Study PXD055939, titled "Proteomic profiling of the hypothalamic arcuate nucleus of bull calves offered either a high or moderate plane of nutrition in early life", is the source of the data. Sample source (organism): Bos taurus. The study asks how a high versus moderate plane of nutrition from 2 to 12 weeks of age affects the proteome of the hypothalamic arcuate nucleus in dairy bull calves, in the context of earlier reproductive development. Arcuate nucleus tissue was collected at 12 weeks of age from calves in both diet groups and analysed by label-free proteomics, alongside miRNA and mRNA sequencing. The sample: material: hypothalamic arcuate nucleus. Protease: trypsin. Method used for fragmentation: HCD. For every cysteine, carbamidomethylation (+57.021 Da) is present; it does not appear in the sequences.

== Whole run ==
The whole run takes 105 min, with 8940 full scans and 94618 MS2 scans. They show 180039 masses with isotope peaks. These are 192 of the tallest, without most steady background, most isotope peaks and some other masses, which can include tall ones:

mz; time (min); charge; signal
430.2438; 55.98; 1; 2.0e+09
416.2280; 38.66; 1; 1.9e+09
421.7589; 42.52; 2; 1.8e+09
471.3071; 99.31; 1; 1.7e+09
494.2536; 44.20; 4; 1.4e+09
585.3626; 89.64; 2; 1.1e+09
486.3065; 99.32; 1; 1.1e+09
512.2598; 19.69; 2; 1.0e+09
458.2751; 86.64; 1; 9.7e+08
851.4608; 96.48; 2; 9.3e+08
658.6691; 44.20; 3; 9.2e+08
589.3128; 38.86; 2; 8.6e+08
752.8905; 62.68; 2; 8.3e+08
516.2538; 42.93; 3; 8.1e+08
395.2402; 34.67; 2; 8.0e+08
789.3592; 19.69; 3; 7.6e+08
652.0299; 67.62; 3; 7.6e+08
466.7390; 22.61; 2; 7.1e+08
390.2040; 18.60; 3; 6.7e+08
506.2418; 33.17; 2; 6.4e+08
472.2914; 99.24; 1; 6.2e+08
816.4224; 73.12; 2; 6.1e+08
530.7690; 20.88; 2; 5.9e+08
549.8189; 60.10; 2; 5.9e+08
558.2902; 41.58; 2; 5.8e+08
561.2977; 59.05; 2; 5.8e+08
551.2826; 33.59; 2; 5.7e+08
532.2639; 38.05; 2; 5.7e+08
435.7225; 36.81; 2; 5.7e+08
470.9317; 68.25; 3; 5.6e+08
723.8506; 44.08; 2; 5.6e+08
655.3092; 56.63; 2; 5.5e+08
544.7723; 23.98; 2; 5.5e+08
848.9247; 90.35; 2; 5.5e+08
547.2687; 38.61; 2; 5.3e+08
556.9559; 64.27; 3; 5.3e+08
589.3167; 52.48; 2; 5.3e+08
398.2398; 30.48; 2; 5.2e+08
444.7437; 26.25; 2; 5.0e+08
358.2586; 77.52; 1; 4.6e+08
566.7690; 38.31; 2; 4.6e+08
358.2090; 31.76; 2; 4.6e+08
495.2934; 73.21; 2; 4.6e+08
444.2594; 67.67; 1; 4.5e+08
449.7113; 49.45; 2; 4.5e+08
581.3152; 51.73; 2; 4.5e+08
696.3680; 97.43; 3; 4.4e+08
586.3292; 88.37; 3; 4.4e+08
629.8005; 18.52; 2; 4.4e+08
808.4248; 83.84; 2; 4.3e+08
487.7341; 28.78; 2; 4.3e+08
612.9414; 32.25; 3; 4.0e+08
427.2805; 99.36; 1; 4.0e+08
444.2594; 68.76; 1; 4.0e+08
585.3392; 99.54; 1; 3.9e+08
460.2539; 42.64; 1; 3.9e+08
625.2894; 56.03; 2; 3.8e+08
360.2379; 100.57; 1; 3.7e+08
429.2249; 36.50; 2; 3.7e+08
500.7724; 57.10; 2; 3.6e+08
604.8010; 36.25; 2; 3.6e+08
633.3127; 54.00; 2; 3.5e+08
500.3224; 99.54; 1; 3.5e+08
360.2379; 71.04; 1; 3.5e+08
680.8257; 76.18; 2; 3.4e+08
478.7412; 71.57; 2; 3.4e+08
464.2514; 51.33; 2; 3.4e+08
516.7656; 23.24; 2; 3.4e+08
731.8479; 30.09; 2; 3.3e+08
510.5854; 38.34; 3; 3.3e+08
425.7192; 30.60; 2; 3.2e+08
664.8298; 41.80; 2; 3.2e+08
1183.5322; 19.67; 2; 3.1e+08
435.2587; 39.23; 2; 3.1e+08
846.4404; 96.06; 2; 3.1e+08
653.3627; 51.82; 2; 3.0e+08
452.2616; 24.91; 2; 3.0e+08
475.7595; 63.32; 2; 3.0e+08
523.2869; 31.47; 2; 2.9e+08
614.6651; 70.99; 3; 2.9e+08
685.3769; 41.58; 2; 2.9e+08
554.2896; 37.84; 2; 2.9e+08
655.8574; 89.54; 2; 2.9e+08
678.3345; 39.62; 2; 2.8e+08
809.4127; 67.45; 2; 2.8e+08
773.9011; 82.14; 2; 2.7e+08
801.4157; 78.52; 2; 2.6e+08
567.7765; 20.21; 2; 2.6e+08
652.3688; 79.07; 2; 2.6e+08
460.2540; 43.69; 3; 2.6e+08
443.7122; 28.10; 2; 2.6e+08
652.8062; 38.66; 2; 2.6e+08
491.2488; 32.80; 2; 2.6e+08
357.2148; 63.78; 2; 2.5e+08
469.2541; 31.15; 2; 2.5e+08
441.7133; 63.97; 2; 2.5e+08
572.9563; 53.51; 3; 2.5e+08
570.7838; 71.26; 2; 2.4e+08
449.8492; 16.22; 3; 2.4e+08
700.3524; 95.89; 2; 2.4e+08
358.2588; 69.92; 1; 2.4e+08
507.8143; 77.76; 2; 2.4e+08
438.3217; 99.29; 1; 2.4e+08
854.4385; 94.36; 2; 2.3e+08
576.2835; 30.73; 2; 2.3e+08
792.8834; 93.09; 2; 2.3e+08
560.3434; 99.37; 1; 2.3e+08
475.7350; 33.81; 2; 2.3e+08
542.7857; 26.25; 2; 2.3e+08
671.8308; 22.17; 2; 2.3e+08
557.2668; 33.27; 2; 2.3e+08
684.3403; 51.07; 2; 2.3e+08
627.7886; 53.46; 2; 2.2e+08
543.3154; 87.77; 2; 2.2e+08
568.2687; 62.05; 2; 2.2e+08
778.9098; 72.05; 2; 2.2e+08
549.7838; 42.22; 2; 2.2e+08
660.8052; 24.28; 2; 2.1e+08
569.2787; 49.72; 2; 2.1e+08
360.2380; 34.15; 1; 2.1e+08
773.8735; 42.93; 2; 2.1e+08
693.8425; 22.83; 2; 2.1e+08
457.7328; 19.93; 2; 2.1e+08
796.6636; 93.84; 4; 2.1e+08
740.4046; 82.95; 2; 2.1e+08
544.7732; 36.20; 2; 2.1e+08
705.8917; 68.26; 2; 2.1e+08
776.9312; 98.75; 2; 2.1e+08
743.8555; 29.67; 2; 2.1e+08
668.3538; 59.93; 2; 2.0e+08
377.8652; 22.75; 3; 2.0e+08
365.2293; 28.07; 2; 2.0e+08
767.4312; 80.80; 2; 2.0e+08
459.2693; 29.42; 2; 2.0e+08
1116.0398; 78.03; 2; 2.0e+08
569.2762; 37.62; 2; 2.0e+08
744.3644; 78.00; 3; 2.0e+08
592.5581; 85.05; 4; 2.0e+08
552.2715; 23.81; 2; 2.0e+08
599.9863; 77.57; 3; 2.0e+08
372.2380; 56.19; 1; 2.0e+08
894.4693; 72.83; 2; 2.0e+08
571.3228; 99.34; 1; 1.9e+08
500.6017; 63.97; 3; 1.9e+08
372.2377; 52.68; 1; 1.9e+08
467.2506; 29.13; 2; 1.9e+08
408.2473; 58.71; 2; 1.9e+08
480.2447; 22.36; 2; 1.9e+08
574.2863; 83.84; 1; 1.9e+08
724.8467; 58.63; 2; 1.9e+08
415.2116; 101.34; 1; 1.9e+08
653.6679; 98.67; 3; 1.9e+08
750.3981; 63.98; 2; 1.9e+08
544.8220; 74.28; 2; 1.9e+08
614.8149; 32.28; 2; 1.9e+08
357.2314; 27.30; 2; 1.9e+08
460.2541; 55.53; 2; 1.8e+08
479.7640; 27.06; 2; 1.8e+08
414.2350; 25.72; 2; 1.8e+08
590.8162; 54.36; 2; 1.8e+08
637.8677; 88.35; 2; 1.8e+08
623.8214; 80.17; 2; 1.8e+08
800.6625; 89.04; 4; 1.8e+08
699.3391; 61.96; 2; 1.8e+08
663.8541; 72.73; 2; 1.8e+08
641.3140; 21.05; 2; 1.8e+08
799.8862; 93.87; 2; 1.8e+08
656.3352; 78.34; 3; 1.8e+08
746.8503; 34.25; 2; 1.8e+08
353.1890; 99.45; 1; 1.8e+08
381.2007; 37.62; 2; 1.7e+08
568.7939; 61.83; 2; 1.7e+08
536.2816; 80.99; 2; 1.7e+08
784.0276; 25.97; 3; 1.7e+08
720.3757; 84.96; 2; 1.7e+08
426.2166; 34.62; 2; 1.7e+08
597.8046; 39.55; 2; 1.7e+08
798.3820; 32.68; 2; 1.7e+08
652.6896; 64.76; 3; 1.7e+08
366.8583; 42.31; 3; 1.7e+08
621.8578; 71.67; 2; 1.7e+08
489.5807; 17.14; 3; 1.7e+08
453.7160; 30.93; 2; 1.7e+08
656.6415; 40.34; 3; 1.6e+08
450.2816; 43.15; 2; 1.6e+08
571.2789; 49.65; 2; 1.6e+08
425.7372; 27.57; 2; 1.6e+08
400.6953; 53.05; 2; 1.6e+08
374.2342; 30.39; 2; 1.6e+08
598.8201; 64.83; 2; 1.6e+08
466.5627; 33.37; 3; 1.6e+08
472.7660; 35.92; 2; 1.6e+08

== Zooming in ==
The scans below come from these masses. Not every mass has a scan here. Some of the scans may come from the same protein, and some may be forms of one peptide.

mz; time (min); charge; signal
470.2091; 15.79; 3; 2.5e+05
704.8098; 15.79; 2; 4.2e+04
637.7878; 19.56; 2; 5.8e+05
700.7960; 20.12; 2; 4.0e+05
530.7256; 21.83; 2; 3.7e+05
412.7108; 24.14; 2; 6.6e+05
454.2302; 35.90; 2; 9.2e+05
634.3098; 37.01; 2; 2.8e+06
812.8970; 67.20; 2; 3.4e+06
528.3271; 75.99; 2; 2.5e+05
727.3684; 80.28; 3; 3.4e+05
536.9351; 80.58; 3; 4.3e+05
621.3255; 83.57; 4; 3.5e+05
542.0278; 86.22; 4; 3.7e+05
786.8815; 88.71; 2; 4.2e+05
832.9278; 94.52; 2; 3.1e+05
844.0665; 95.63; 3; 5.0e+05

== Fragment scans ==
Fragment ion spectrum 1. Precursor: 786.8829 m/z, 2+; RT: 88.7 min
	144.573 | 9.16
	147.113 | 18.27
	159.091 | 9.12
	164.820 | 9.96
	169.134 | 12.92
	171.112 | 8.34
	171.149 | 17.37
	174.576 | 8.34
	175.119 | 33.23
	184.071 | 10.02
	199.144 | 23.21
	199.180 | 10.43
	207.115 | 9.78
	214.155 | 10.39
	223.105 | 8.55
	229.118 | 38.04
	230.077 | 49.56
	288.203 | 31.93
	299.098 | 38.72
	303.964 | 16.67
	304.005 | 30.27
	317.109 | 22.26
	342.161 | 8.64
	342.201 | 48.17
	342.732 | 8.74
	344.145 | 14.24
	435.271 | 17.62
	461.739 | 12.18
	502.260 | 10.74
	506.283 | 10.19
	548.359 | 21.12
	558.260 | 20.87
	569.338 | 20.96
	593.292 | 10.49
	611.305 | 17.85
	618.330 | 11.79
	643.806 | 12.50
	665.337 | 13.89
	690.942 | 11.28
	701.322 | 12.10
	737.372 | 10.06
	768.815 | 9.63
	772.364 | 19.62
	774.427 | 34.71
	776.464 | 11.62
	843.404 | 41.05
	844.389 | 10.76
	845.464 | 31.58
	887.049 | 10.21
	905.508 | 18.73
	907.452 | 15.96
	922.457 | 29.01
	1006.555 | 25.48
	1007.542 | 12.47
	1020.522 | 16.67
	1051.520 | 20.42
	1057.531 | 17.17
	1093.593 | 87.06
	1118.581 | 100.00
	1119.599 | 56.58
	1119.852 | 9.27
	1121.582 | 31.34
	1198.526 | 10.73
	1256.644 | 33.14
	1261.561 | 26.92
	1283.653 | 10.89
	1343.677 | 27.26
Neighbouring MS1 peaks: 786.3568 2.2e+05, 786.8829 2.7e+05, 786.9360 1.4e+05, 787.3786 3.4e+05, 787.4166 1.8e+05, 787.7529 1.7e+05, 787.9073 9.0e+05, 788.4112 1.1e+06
Marked peaks: {"175.12": "y1", "288.20": "y2", "435.27": "y3", "548.36": "y4", "776.46": "y6", "905.51": "y7", "1006.56": "y8", "1093.59": "y9", "1256.64": "y10", "1343.68": "y11", "230.08": "b2", "317.11": "b3", "299.10": "b3-H2O", "342.20": "int DLL"}
Sequence: NDSYSTEDLLFIR
Confidence: 99%
From: Family with sequence similarity 151 member B (FAM151B, A0A3Q1N8K4)

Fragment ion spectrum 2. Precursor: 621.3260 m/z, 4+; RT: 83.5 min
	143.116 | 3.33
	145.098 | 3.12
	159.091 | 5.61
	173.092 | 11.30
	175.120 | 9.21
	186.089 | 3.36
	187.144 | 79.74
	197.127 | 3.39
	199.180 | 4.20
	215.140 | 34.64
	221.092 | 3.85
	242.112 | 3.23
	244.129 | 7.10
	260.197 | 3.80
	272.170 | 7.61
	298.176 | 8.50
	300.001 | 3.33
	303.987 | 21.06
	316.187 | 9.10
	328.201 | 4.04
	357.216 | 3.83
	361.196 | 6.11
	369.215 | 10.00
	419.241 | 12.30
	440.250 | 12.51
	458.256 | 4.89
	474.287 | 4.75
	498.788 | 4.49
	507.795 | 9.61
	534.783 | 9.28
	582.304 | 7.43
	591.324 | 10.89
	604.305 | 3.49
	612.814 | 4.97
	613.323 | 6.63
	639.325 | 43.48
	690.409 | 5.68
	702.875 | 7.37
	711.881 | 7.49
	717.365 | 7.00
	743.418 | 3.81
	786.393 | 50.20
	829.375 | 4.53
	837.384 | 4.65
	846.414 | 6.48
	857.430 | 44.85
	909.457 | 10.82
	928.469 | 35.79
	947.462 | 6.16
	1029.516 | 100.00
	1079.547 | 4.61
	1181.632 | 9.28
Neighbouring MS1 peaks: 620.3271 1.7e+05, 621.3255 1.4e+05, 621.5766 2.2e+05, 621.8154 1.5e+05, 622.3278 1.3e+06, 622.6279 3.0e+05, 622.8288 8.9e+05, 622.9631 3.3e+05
Marked peaks: {"175.12": "y1", "361.20": "y2", "474.29": "y3", "717.37": "y5", "846.41": "y6", "947.46": "y7", "534.78": "b9^2", "1181.63": "b10", "591.32": "b10^2", "711.88": "b13^2", "829.38": "y6-NH3", "702.88": "b13-H2O^2", "159.09": "imm. W"}
Sequence: VVHDYRQGIIPSGLTENELWR
Confidence: 90%
From: Sideroflexin-1 (SFXN1, Q5E9M8)

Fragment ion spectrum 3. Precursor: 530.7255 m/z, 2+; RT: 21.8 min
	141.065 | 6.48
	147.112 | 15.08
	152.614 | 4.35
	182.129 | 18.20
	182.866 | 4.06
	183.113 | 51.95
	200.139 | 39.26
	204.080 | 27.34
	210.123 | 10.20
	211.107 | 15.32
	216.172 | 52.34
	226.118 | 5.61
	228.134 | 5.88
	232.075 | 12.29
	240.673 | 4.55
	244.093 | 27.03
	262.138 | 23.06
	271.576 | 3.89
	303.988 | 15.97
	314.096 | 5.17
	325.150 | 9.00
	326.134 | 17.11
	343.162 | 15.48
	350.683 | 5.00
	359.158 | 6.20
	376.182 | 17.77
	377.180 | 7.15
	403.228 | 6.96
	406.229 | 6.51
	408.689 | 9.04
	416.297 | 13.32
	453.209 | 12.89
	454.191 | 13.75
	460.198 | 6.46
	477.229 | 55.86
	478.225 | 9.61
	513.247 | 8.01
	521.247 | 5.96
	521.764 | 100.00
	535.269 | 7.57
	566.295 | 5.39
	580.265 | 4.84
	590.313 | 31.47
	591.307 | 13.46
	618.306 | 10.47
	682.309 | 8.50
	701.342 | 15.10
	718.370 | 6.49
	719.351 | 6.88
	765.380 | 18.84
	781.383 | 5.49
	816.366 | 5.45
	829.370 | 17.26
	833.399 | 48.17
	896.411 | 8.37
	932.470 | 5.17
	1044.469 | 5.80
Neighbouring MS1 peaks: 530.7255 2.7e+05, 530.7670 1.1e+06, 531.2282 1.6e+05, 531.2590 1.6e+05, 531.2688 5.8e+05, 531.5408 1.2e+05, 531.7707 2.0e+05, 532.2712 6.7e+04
Marked peaks: {"147.11": "y1", "406.23": "y4", "535.27": "y5", "682.31": "y6", "829.37": "y7", "232.08": "b2", "200.14": "y2-H2O", "618.31": "y6-CH4SO", "765.38": "y7-CH4SO", "204.08": "a2"}
Sequence: CAFM[+15.9949]ETSAK
Confidence: 90%
From: DIRAS family GTPase 1 (DIRAS1, A0AAA9RW90)
Probable second peptide in the scan: QVDQLTNDK, 2+, precursor 530.77. Ions: b2 228.13, y2 262.14, b3 343.16, y3 376.18, y4 477.23, y5 590.31, y6 718.37, y7 833.40, y8 932.47

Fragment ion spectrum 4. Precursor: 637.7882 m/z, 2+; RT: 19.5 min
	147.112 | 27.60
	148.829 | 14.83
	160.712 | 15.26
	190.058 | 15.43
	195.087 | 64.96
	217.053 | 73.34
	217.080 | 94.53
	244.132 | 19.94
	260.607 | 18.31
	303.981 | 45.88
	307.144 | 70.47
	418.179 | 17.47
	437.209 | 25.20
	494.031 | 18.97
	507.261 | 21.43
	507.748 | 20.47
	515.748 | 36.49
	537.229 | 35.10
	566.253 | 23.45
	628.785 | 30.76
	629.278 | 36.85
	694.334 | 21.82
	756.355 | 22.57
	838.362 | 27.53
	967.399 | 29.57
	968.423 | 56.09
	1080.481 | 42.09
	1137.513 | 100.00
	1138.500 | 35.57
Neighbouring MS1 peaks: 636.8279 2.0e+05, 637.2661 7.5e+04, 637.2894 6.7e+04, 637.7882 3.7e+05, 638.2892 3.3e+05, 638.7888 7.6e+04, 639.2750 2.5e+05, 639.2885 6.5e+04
Marked peaks: {"147.11": "y1", "307.14": "y2", "537.23": "y4", "838.36": "y7", "967.40": "y8", "1080.48": "y9", "1137.51": "y10", "195.09": "b2", "437.21": "b4", "566.25": "b5", "968.42": "b9", "418.18": "y3-H2O", "628.79": "precursor-H2O^2", "629.28": "precursor-NH3^2"}
Sequence: HGLEETATECK
Confidence: 99%
From: Estradiol 17-beta-dehydrogenase 11 (HSD17B11, Q2KIS5)

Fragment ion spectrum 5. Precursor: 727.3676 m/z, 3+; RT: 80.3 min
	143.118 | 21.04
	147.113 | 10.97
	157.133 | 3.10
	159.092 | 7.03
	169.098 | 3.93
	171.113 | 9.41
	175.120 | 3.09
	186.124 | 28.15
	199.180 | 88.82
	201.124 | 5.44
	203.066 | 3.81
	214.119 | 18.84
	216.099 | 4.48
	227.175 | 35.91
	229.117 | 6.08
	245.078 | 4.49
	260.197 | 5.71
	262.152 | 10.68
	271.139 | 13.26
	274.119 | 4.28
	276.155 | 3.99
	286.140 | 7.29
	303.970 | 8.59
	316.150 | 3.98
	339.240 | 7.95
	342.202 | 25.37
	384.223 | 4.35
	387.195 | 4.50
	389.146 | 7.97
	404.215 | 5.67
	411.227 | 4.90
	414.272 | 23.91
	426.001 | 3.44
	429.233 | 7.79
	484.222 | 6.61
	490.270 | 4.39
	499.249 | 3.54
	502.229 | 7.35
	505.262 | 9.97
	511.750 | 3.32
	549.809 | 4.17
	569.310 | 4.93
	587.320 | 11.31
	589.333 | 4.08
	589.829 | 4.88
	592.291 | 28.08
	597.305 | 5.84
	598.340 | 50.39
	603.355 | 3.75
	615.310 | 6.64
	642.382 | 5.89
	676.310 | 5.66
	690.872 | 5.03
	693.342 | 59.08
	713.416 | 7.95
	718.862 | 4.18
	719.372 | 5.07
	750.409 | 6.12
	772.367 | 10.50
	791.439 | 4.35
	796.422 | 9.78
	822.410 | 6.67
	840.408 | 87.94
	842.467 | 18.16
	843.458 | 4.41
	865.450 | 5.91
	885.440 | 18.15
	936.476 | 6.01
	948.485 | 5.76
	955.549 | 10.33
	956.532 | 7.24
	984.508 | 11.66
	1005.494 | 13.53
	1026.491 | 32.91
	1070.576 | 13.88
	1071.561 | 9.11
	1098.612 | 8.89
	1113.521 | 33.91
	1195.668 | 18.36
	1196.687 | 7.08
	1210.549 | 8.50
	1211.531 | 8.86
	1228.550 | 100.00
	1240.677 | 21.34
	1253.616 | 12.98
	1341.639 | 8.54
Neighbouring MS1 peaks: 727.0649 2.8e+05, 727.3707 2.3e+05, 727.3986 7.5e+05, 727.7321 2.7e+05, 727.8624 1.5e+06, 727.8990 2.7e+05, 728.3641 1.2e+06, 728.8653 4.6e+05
Marked peaks: {"175.12": "y1", "262.15": "y2", "490.27": "y4", "603.36": "y5", "750.41": "y6", "865.45": "y7", "1253.62": "y10", "796.42": "y13^2", "1005.49": "y17^2", "171.11": "b2", "286.14": "b3", "143.12": "a2"}
Sequence: AVDSSEPLKPYQDFIIDSR
Confidence: 90%
From: CCA tRNA nucleotidyltransferase 1, mitochondrial (TRNT1, A0A3Q1MPE4)
Probable second peptide in the scan: NVGLDIEAEVPAVK, 2+, precursor 727.40. Ions: y1 147.11, b2 214.12, b3 271.14, b4 384.22, y4 414.27, b5 499.25, y6 642.38, y7 713.42, y8 842.47, y9 955.55, y10 1070.58, y12 1240.68

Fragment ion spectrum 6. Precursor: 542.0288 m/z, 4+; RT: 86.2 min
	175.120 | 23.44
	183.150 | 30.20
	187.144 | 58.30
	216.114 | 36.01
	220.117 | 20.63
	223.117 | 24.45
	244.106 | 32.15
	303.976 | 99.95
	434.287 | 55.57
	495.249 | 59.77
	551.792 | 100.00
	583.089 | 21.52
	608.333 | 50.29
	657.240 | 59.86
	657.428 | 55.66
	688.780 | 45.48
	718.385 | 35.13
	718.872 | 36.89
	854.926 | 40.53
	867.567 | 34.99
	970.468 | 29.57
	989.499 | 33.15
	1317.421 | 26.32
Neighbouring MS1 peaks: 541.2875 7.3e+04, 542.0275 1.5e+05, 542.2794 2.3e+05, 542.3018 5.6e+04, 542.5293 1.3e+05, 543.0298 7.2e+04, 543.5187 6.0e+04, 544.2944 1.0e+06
Marked peaks: {"175.12": "y1", "989.50": "y9", "495.25": "y9^2", "551.79": "y10^2", "608.33": "y11^2", "718.39": "y13^2", "244.11": "b2", "216.11": "a2"}
Sequence: GWTLNSAGYLLGPHALDSHR
Confidence: 90%
From: Galanin peptides (GAL, P11242)

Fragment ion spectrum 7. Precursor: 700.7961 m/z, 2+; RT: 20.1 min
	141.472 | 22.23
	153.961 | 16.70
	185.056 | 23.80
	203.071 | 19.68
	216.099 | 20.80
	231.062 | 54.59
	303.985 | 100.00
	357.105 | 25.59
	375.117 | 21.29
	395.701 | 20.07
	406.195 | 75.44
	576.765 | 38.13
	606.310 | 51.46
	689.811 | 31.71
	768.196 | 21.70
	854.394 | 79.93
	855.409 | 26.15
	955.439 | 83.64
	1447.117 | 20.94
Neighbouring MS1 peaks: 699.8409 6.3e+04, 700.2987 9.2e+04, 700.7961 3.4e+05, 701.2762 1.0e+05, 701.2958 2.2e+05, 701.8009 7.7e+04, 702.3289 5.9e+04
Marked peaks: {"406.20": "y4", "606.31": "y6", "854.39": "y8", "955.44": "y9", "231.06": "b2", "375.12": "b4", "576.77": "y12-H2O^2", "357.11": "b4-H2O", "216.10": "int SGA"}
Sequence: DDSGATTM[+15.9949]SIGSDK
Confidence: 90%
From: Coiled-coil domain-containing protein 43 (CCDC43, A0AAF6DMA0)

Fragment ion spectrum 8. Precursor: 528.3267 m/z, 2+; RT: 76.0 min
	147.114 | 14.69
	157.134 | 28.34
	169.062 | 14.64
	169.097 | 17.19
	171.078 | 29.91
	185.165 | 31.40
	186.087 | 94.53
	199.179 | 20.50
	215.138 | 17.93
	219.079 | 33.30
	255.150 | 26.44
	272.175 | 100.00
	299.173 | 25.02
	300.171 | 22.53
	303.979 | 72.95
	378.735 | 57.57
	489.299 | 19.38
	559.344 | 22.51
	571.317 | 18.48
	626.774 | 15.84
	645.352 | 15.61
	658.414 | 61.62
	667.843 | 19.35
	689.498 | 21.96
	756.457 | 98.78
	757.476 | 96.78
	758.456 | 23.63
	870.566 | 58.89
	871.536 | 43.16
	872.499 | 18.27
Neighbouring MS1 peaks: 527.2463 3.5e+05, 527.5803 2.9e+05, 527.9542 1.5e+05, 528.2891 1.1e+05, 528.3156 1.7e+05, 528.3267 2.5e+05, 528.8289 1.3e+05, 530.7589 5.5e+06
Marked peaks: {"147.11": "y1", "559.34": "y5", "658.41": "y6", "757.48": "y7", "870.57": "y8", "186.09": "b2", "299.17": "b3", "169.06": "b2-NH3"}
Sequence: GQLVVLEGLK
Confidence: 99%
From: Elongator complex protein 6 (ELP6, E1BNP5)

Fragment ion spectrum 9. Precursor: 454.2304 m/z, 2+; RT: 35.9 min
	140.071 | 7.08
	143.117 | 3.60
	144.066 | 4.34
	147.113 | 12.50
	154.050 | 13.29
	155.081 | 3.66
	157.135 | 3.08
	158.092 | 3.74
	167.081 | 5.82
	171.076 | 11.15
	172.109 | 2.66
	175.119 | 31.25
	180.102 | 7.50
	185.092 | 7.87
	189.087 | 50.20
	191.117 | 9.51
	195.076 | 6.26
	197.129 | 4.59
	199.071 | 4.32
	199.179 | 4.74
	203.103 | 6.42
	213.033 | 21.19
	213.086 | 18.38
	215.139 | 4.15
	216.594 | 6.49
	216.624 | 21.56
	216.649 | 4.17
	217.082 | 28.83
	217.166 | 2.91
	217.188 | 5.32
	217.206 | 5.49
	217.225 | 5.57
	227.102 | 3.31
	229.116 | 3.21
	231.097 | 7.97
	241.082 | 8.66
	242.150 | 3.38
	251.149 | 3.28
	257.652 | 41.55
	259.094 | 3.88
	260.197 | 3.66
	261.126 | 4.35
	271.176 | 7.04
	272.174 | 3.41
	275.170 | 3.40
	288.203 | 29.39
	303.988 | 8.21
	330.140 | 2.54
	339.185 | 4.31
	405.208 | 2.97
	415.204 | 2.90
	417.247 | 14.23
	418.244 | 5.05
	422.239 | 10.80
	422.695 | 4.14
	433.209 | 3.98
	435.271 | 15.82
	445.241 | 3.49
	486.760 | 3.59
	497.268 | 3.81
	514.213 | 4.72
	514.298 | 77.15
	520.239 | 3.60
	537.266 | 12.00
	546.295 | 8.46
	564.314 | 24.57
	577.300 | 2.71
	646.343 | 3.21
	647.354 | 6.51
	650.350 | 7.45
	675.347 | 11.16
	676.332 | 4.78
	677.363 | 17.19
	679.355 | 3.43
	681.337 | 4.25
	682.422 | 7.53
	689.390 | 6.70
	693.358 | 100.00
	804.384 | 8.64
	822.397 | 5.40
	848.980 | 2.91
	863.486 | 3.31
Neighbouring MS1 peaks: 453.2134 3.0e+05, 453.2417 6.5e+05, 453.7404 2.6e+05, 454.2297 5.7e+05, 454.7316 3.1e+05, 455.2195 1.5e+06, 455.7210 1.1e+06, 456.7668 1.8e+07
Marked peaks: {"175.12": "y1", "288.20": "y2", "417.25": "y3", "514.30": "y4", "257.65": "y4^2", "677.36": "y5", "339.19": "y5^2", "231.10": "b2", "158.09": "y1-NH3", "271.18": "y2-NH3", "497.27": "y4-NH3", "213.09": "b2-H2O", "203.10": "a2"}
Sequence: ETYPELR
Confidence: 95%
From: Sideroflexin-1 (SFXN1, Q5E9M8)

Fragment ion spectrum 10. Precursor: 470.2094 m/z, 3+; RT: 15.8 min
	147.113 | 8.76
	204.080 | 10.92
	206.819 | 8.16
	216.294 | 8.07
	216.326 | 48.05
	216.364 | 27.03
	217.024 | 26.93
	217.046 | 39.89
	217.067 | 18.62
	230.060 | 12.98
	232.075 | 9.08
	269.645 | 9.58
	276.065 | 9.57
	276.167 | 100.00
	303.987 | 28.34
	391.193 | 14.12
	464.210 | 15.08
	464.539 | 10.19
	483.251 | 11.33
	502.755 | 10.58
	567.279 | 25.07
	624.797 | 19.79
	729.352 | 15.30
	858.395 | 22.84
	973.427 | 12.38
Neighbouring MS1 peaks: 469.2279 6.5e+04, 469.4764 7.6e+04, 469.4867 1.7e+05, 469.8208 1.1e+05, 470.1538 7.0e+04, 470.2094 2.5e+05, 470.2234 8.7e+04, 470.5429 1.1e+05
Marked peaks: {"276.17": "y2", "391.19": "y3", "502.76": "y8^2", "567.28": "y9^2", "624.80": "y10^2", "276.07": "b2", "464.21": "precursor-H2O^3", "464.54": "precursor-NH3^3"}
Sequence: CDETQREVDTR
Confidence: 99%
From: DIRAS family GTPase 1 (DIRAS1, A0AAA9RW90)

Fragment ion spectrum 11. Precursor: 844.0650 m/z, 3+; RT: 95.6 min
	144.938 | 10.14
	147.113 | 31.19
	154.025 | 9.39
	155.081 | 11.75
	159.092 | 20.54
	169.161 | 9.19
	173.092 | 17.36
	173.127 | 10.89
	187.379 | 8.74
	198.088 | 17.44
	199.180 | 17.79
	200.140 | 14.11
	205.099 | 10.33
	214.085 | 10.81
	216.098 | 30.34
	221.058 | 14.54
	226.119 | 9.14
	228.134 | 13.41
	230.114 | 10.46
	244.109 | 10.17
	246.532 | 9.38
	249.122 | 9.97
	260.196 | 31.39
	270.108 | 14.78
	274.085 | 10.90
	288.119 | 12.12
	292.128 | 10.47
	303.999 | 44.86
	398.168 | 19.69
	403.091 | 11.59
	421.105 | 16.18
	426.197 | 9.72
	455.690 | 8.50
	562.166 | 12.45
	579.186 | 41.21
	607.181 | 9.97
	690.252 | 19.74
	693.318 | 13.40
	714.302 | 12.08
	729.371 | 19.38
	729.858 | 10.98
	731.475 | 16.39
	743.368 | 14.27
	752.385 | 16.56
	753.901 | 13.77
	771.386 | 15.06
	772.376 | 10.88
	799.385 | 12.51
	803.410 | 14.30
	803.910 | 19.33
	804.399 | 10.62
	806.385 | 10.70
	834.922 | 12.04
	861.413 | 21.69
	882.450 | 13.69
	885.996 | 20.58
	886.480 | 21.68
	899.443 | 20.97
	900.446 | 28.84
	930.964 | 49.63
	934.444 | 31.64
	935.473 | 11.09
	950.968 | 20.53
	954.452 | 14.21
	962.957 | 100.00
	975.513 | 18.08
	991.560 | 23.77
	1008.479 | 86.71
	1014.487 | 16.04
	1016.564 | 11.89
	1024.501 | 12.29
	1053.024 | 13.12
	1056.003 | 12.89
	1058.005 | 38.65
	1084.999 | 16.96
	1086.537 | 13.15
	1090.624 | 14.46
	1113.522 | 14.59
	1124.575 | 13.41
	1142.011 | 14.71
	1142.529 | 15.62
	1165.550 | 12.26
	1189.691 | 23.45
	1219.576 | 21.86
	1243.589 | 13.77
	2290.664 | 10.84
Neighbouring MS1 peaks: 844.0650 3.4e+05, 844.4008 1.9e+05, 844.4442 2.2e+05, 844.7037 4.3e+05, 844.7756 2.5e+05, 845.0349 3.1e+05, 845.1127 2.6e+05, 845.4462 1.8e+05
Marked peaks: {"147.11": "y1", "260.20": "y2", "1124.58": "y9", "900.45": "y14^2", "950.97": "y15^2", "1008.48": "y16^2", "1058.01": "y17^2", "1165.55": "y19^2", "288.12": "b3", "1113.52": "y18-NH3^2", "270.11": "b3-H2O", "398.17": "b4-H2O", "714.30": "b7-NH3", "173.09": "a2"}
Sequence: EASQVDTICECLLEHEEQVLK
Confidence: 90%
From: Nuclear pore complex protein Nup133 (NUP133, F1MM55)

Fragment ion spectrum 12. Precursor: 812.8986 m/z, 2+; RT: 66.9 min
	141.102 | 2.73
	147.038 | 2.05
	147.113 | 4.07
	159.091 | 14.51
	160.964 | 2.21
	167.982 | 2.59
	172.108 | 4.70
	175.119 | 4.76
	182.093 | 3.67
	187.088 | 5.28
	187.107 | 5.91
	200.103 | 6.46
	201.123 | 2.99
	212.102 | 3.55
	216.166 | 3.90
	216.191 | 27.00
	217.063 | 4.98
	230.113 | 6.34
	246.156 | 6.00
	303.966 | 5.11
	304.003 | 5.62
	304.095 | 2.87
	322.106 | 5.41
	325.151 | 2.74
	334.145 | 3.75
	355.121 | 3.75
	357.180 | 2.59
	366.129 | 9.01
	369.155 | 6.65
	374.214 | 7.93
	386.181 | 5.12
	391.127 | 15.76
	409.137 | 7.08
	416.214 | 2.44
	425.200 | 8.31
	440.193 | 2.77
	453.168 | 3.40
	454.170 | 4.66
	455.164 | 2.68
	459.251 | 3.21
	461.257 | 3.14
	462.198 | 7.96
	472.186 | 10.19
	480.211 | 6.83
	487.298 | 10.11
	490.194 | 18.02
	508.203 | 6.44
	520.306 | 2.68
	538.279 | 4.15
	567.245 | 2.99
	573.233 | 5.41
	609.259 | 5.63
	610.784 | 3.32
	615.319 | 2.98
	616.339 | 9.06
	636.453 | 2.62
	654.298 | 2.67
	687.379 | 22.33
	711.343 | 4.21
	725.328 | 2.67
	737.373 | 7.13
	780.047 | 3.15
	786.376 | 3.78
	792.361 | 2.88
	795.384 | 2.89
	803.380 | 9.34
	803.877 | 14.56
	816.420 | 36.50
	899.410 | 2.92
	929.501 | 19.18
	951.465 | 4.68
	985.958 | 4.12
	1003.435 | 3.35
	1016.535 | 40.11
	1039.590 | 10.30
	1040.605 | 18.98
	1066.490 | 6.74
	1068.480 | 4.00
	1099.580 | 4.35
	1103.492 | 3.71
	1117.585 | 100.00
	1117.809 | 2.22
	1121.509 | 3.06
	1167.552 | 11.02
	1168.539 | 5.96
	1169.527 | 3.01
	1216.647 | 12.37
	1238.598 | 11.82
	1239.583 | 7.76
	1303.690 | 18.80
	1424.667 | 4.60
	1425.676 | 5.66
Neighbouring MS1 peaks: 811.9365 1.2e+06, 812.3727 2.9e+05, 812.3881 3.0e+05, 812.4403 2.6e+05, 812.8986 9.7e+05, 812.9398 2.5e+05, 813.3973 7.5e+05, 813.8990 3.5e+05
Marked peaks: {"175.12": "y1", "246.16": "y2", "374.21": "y3", "487.30": "y4", "616.34": "y5", "687.38": "y6", "816.42": "y7", "929.50": "y8", "1016.54": "y9", "1117.59": "y10", "1216.65": "y11", "1303.69": "y12", "322.11": "b3", "409.14": "b4", "508.20": "b5", "609.26": "b6", "1099.58": "y10-H2O", "304.10": "b3-H2O", "391.13": "b4-H2O", "490.19": "b5-H2O", "480.21": "a5", "803.88": "precursor-H2O^2", "172.11": "int QA-CO", "187.11": "int SV", "200.10": "int QA", "201.12": "int VT", "334.15": "int M[+15.9949]SV"}
Sequence: SSM[+15.9949]SVTSLEAELQAR
Confidence: 99%
From: Sideroflexin-1 (SFXN1, Q5E9M8)

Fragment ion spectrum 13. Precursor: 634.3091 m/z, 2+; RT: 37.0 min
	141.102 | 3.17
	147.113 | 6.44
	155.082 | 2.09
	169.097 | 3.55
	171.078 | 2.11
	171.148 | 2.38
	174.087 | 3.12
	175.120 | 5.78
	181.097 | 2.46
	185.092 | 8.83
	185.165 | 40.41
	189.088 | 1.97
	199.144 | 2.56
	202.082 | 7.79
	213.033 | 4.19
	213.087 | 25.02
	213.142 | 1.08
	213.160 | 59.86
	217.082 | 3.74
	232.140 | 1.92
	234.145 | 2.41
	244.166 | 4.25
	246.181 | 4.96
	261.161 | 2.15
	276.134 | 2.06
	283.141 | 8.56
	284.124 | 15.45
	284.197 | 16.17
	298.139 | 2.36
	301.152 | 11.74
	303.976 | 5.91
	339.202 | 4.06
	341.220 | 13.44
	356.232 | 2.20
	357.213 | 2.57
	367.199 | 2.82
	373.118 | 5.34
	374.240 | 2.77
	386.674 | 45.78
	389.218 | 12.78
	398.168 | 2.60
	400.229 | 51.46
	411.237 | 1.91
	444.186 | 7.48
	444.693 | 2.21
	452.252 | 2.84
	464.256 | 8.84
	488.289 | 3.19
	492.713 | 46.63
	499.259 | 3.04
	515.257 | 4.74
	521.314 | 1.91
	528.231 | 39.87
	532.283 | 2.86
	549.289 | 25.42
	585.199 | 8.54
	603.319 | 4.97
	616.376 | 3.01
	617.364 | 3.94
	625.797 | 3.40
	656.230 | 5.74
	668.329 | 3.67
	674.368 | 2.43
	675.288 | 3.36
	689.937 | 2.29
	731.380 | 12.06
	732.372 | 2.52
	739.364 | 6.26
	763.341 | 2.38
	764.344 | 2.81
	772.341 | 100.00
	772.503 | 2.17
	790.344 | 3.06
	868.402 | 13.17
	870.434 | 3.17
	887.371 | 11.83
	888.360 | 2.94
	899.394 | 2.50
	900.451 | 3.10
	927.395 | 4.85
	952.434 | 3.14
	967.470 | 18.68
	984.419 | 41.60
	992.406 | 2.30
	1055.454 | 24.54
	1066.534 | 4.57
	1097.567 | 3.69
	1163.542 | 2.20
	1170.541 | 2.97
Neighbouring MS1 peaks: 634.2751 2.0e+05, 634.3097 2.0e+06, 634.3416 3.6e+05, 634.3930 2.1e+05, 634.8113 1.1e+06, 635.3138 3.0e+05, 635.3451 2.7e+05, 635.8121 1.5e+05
Marked peaks: {"175.12": "y1", "400.23": "y3", "515.26": "y4", "675.29": "y5", "772.34": "y6", "386.67": "y6^2", "887.37": "y7", "444.19": "y7^2", "984.42": "y8", "492.71": "y8^2", "1055.45": "y9", "528.23": "y9^2", "213.16": "b2", "284.20": "b3", "185.17": "a2", "625.80": "precursor-NH3^2", "141.10": "int AP-CO", "169.10": "int AP", "185.09": "int PD-CO", "213.09": "int PD", "284.12": "int APD", "373.12": "int DPC", "585.20": "int PDPCD"}
Sequence: LVAPDPCDPQR
Confidence: 99%
From: PRA1 family protein 2 (PRAF2, Q2KHX3)

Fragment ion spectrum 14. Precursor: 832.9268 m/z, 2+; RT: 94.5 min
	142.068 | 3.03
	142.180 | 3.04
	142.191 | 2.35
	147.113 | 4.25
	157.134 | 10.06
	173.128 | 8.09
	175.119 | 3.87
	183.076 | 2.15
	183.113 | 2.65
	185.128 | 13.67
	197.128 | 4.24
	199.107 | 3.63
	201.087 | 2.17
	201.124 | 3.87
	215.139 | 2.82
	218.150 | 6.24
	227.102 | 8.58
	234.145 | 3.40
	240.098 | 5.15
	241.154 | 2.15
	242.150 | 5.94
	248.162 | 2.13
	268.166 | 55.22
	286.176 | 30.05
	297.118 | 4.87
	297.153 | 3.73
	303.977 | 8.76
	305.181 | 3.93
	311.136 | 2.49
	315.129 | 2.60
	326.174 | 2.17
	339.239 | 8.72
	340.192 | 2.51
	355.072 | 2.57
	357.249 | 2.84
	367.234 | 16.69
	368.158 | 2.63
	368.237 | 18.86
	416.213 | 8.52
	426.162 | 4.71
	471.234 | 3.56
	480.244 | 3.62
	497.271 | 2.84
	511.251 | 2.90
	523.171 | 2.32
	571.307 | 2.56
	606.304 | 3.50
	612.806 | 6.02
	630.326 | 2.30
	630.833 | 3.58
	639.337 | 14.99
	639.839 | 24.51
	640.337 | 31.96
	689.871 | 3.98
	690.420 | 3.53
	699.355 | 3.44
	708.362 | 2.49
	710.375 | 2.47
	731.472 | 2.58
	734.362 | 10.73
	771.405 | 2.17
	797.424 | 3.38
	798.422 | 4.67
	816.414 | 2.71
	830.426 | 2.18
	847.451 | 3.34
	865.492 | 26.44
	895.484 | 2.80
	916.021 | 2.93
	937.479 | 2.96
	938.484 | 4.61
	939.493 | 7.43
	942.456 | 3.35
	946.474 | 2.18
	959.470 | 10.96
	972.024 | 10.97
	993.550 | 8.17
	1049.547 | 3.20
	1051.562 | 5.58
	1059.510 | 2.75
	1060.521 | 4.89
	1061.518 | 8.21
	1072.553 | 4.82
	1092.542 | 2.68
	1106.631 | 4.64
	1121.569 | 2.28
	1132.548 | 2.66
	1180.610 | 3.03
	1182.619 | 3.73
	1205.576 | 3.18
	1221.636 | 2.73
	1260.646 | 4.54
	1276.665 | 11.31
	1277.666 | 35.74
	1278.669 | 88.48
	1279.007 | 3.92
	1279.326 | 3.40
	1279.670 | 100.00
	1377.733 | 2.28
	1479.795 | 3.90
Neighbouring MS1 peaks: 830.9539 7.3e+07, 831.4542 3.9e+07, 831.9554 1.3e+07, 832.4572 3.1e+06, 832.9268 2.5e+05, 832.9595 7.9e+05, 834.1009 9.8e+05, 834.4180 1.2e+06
Marked peaks: {"175.12": "y1", "865.49": "y7", "993.55": "y8", "497.27": "y8^2", "1106.63": "y9", "1278.67": "y11", "639.84": "y11^2", "201.09": "b2", "315.13": "b3", "630.83": "y11-H2O^2", "183.08": "b2-H2O", "297.12": "b3-H2O", "368.16": "b4-H2O", "426.16": "b5-NH3", "640.34": "y11^2 13C", "1279.67": "y11 13C"}
Sequence: EANAGDLQPLYAFVR picked at isotope +1
Confidence: 98%
From: Elongator complex protein 6 (ELP6, E1BNP5)

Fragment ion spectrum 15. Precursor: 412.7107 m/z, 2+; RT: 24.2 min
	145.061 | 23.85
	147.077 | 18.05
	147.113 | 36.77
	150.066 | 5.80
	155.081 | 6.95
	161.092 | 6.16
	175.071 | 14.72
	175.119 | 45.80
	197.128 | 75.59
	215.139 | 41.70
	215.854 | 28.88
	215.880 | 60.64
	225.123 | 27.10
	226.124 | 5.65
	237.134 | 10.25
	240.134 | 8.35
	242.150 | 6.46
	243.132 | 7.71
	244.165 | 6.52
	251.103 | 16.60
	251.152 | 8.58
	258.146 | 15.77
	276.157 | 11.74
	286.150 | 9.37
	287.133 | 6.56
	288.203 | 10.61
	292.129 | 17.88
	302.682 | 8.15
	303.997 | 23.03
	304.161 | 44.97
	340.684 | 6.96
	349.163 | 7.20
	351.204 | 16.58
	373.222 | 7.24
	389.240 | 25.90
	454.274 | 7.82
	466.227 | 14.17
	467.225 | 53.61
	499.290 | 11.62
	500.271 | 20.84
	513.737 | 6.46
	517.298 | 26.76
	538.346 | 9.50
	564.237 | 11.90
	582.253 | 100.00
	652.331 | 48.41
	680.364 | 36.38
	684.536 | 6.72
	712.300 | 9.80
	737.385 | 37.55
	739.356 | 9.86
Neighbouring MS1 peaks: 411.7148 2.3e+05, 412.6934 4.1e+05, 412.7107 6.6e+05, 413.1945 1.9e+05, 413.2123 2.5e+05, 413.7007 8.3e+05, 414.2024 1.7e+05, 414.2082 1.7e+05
Marked peaks: {"147.11": "y1", "276.16": "y2", "389.24": "y3", "517.30": "y4", "680.36": "y5", "340.68": "y5^2", "737.39": "y6", "145.06": "b2", "258.15": "y2-H2O", "499.29": "y4-H2O", "500.27": "y4-NH3"}
Sequence: SGYQLEK
Confidence: 99%
From: CCA tRNA nucleotidyltransferase 1, mitochondrial (TRNT1, A0A3Q1MPE4)

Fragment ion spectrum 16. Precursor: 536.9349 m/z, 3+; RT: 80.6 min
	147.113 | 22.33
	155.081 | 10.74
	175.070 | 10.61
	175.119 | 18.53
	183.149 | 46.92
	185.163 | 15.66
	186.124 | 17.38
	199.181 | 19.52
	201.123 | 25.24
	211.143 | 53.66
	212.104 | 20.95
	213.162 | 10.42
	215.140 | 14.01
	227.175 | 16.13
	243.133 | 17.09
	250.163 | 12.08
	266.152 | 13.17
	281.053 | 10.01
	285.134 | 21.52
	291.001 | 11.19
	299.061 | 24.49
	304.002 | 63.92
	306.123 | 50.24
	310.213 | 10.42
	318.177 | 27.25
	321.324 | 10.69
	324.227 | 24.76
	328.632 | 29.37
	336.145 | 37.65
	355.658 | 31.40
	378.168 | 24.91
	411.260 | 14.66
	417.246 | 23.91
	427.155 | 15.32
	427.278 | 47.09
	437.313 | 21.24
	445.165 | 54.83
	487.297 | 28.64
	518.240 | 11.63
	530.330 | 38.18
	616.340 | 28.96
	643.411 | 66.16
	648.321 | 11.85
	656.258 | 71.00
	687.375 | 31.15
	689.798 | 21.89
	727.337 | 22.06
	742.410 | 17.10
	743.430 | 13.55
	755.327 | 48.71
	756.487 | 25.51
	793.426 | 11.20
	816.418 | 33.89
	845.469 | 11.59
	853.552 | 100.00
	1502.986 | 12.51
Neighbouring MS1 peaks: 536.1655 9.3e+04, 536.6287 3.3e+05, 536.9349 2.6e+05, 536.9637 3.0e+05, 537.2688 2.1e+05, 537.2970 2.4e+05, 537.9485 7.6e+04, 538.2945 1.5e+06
Relative to scan 12, the neutral mass is about 16.00 Da lighter. Recurring here: that scan's y1, y4, y5, y6 and y7.
Marked peaks: {"175.12": "y1", "487.30": "y4", "616.34": "y5", "687.38": "y6", "816.42": "y7", "175.07": "b2"}
Sequence: SSMSVTSLEAELQAR
Confidence: 90%
From: Sideroflexin-1 (SFXN1, Q5E9M8)

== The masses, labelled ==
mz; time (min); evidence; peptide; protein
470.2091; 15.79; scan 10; CDETQREVDTR; DIRAS1
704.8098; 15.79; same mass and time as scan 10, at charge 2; CDETQREVDTR; DIRAS1
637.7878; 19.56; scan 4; HGLEETATECK; HSD17B11
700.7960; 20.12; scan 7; DDSGATTM[+15.9949]SIGSDK; CCDC43
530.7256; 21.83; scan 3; CAFM[+15.9949]ETSAK; DIRAS1
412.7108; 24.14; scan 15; SGYQLEK; TRNT1
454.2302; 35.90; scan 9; ETYPELR; SFXN1
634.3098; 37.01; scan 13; LVAPDPCDPQR; PRAF2
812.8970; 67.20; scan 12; SSM[+15.9949]SVTSLEAELQAR; SFXN1
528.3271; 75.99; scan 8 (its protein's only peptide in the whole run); GQLVVLEGLK; ELP6 (rests on one peptide)
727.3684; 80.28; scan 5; AVDSSEPLKPYQDFIIDSR; TRNT1
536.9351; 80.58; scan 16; SSMSVTSLEAELQAR; SFXN1
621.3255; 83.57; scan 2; VVHDYRQGIIPSGLTENELWR; SFXN1
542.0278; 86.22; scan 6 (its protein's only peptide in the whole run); GWTLNSAGYLLGPHALDSHR; GAL (rests on one peptide)
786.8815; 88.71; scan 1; NDSYSTEDLLFIR; FAM151B
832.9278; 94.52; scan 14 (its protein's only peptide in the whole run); EANAGDLQPLYAFVR picked at isotope +1; ELP6 (rests on one peptide)
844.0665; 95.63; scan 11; EASQVDTICECLLEHEEQVLK; NUP133

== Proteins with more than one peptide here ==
- Scans 2, 9, 12 and 16: 3 peptides of Sideroflexin-1 (SFXN1, Q5E9M8). These scans cover residues 50-70, 291-305 and 308-314 of its 322 residues.
- Scans 3 and 10: 2 peptides of DIRAS family GTPase 1 (DIRAS1, A0AAA9RW90). These scans cover residues 123-133 and 144-152 of its 198 residues.
- Scans 5 and 15: 2 peptides of CCA tRNA nucleotidyltransferase 1, mitochondrial (TRNT1, A0A3Q1MPE4). These scans cover residues 353-371 and 435-441 of its 451 residues.
- Scans 8 and 14: 2 peptides of Elongator complex protein 6 (ELP6, E1BNP5). These scans cover residues 79-88 and 109-123 of its 295 residues.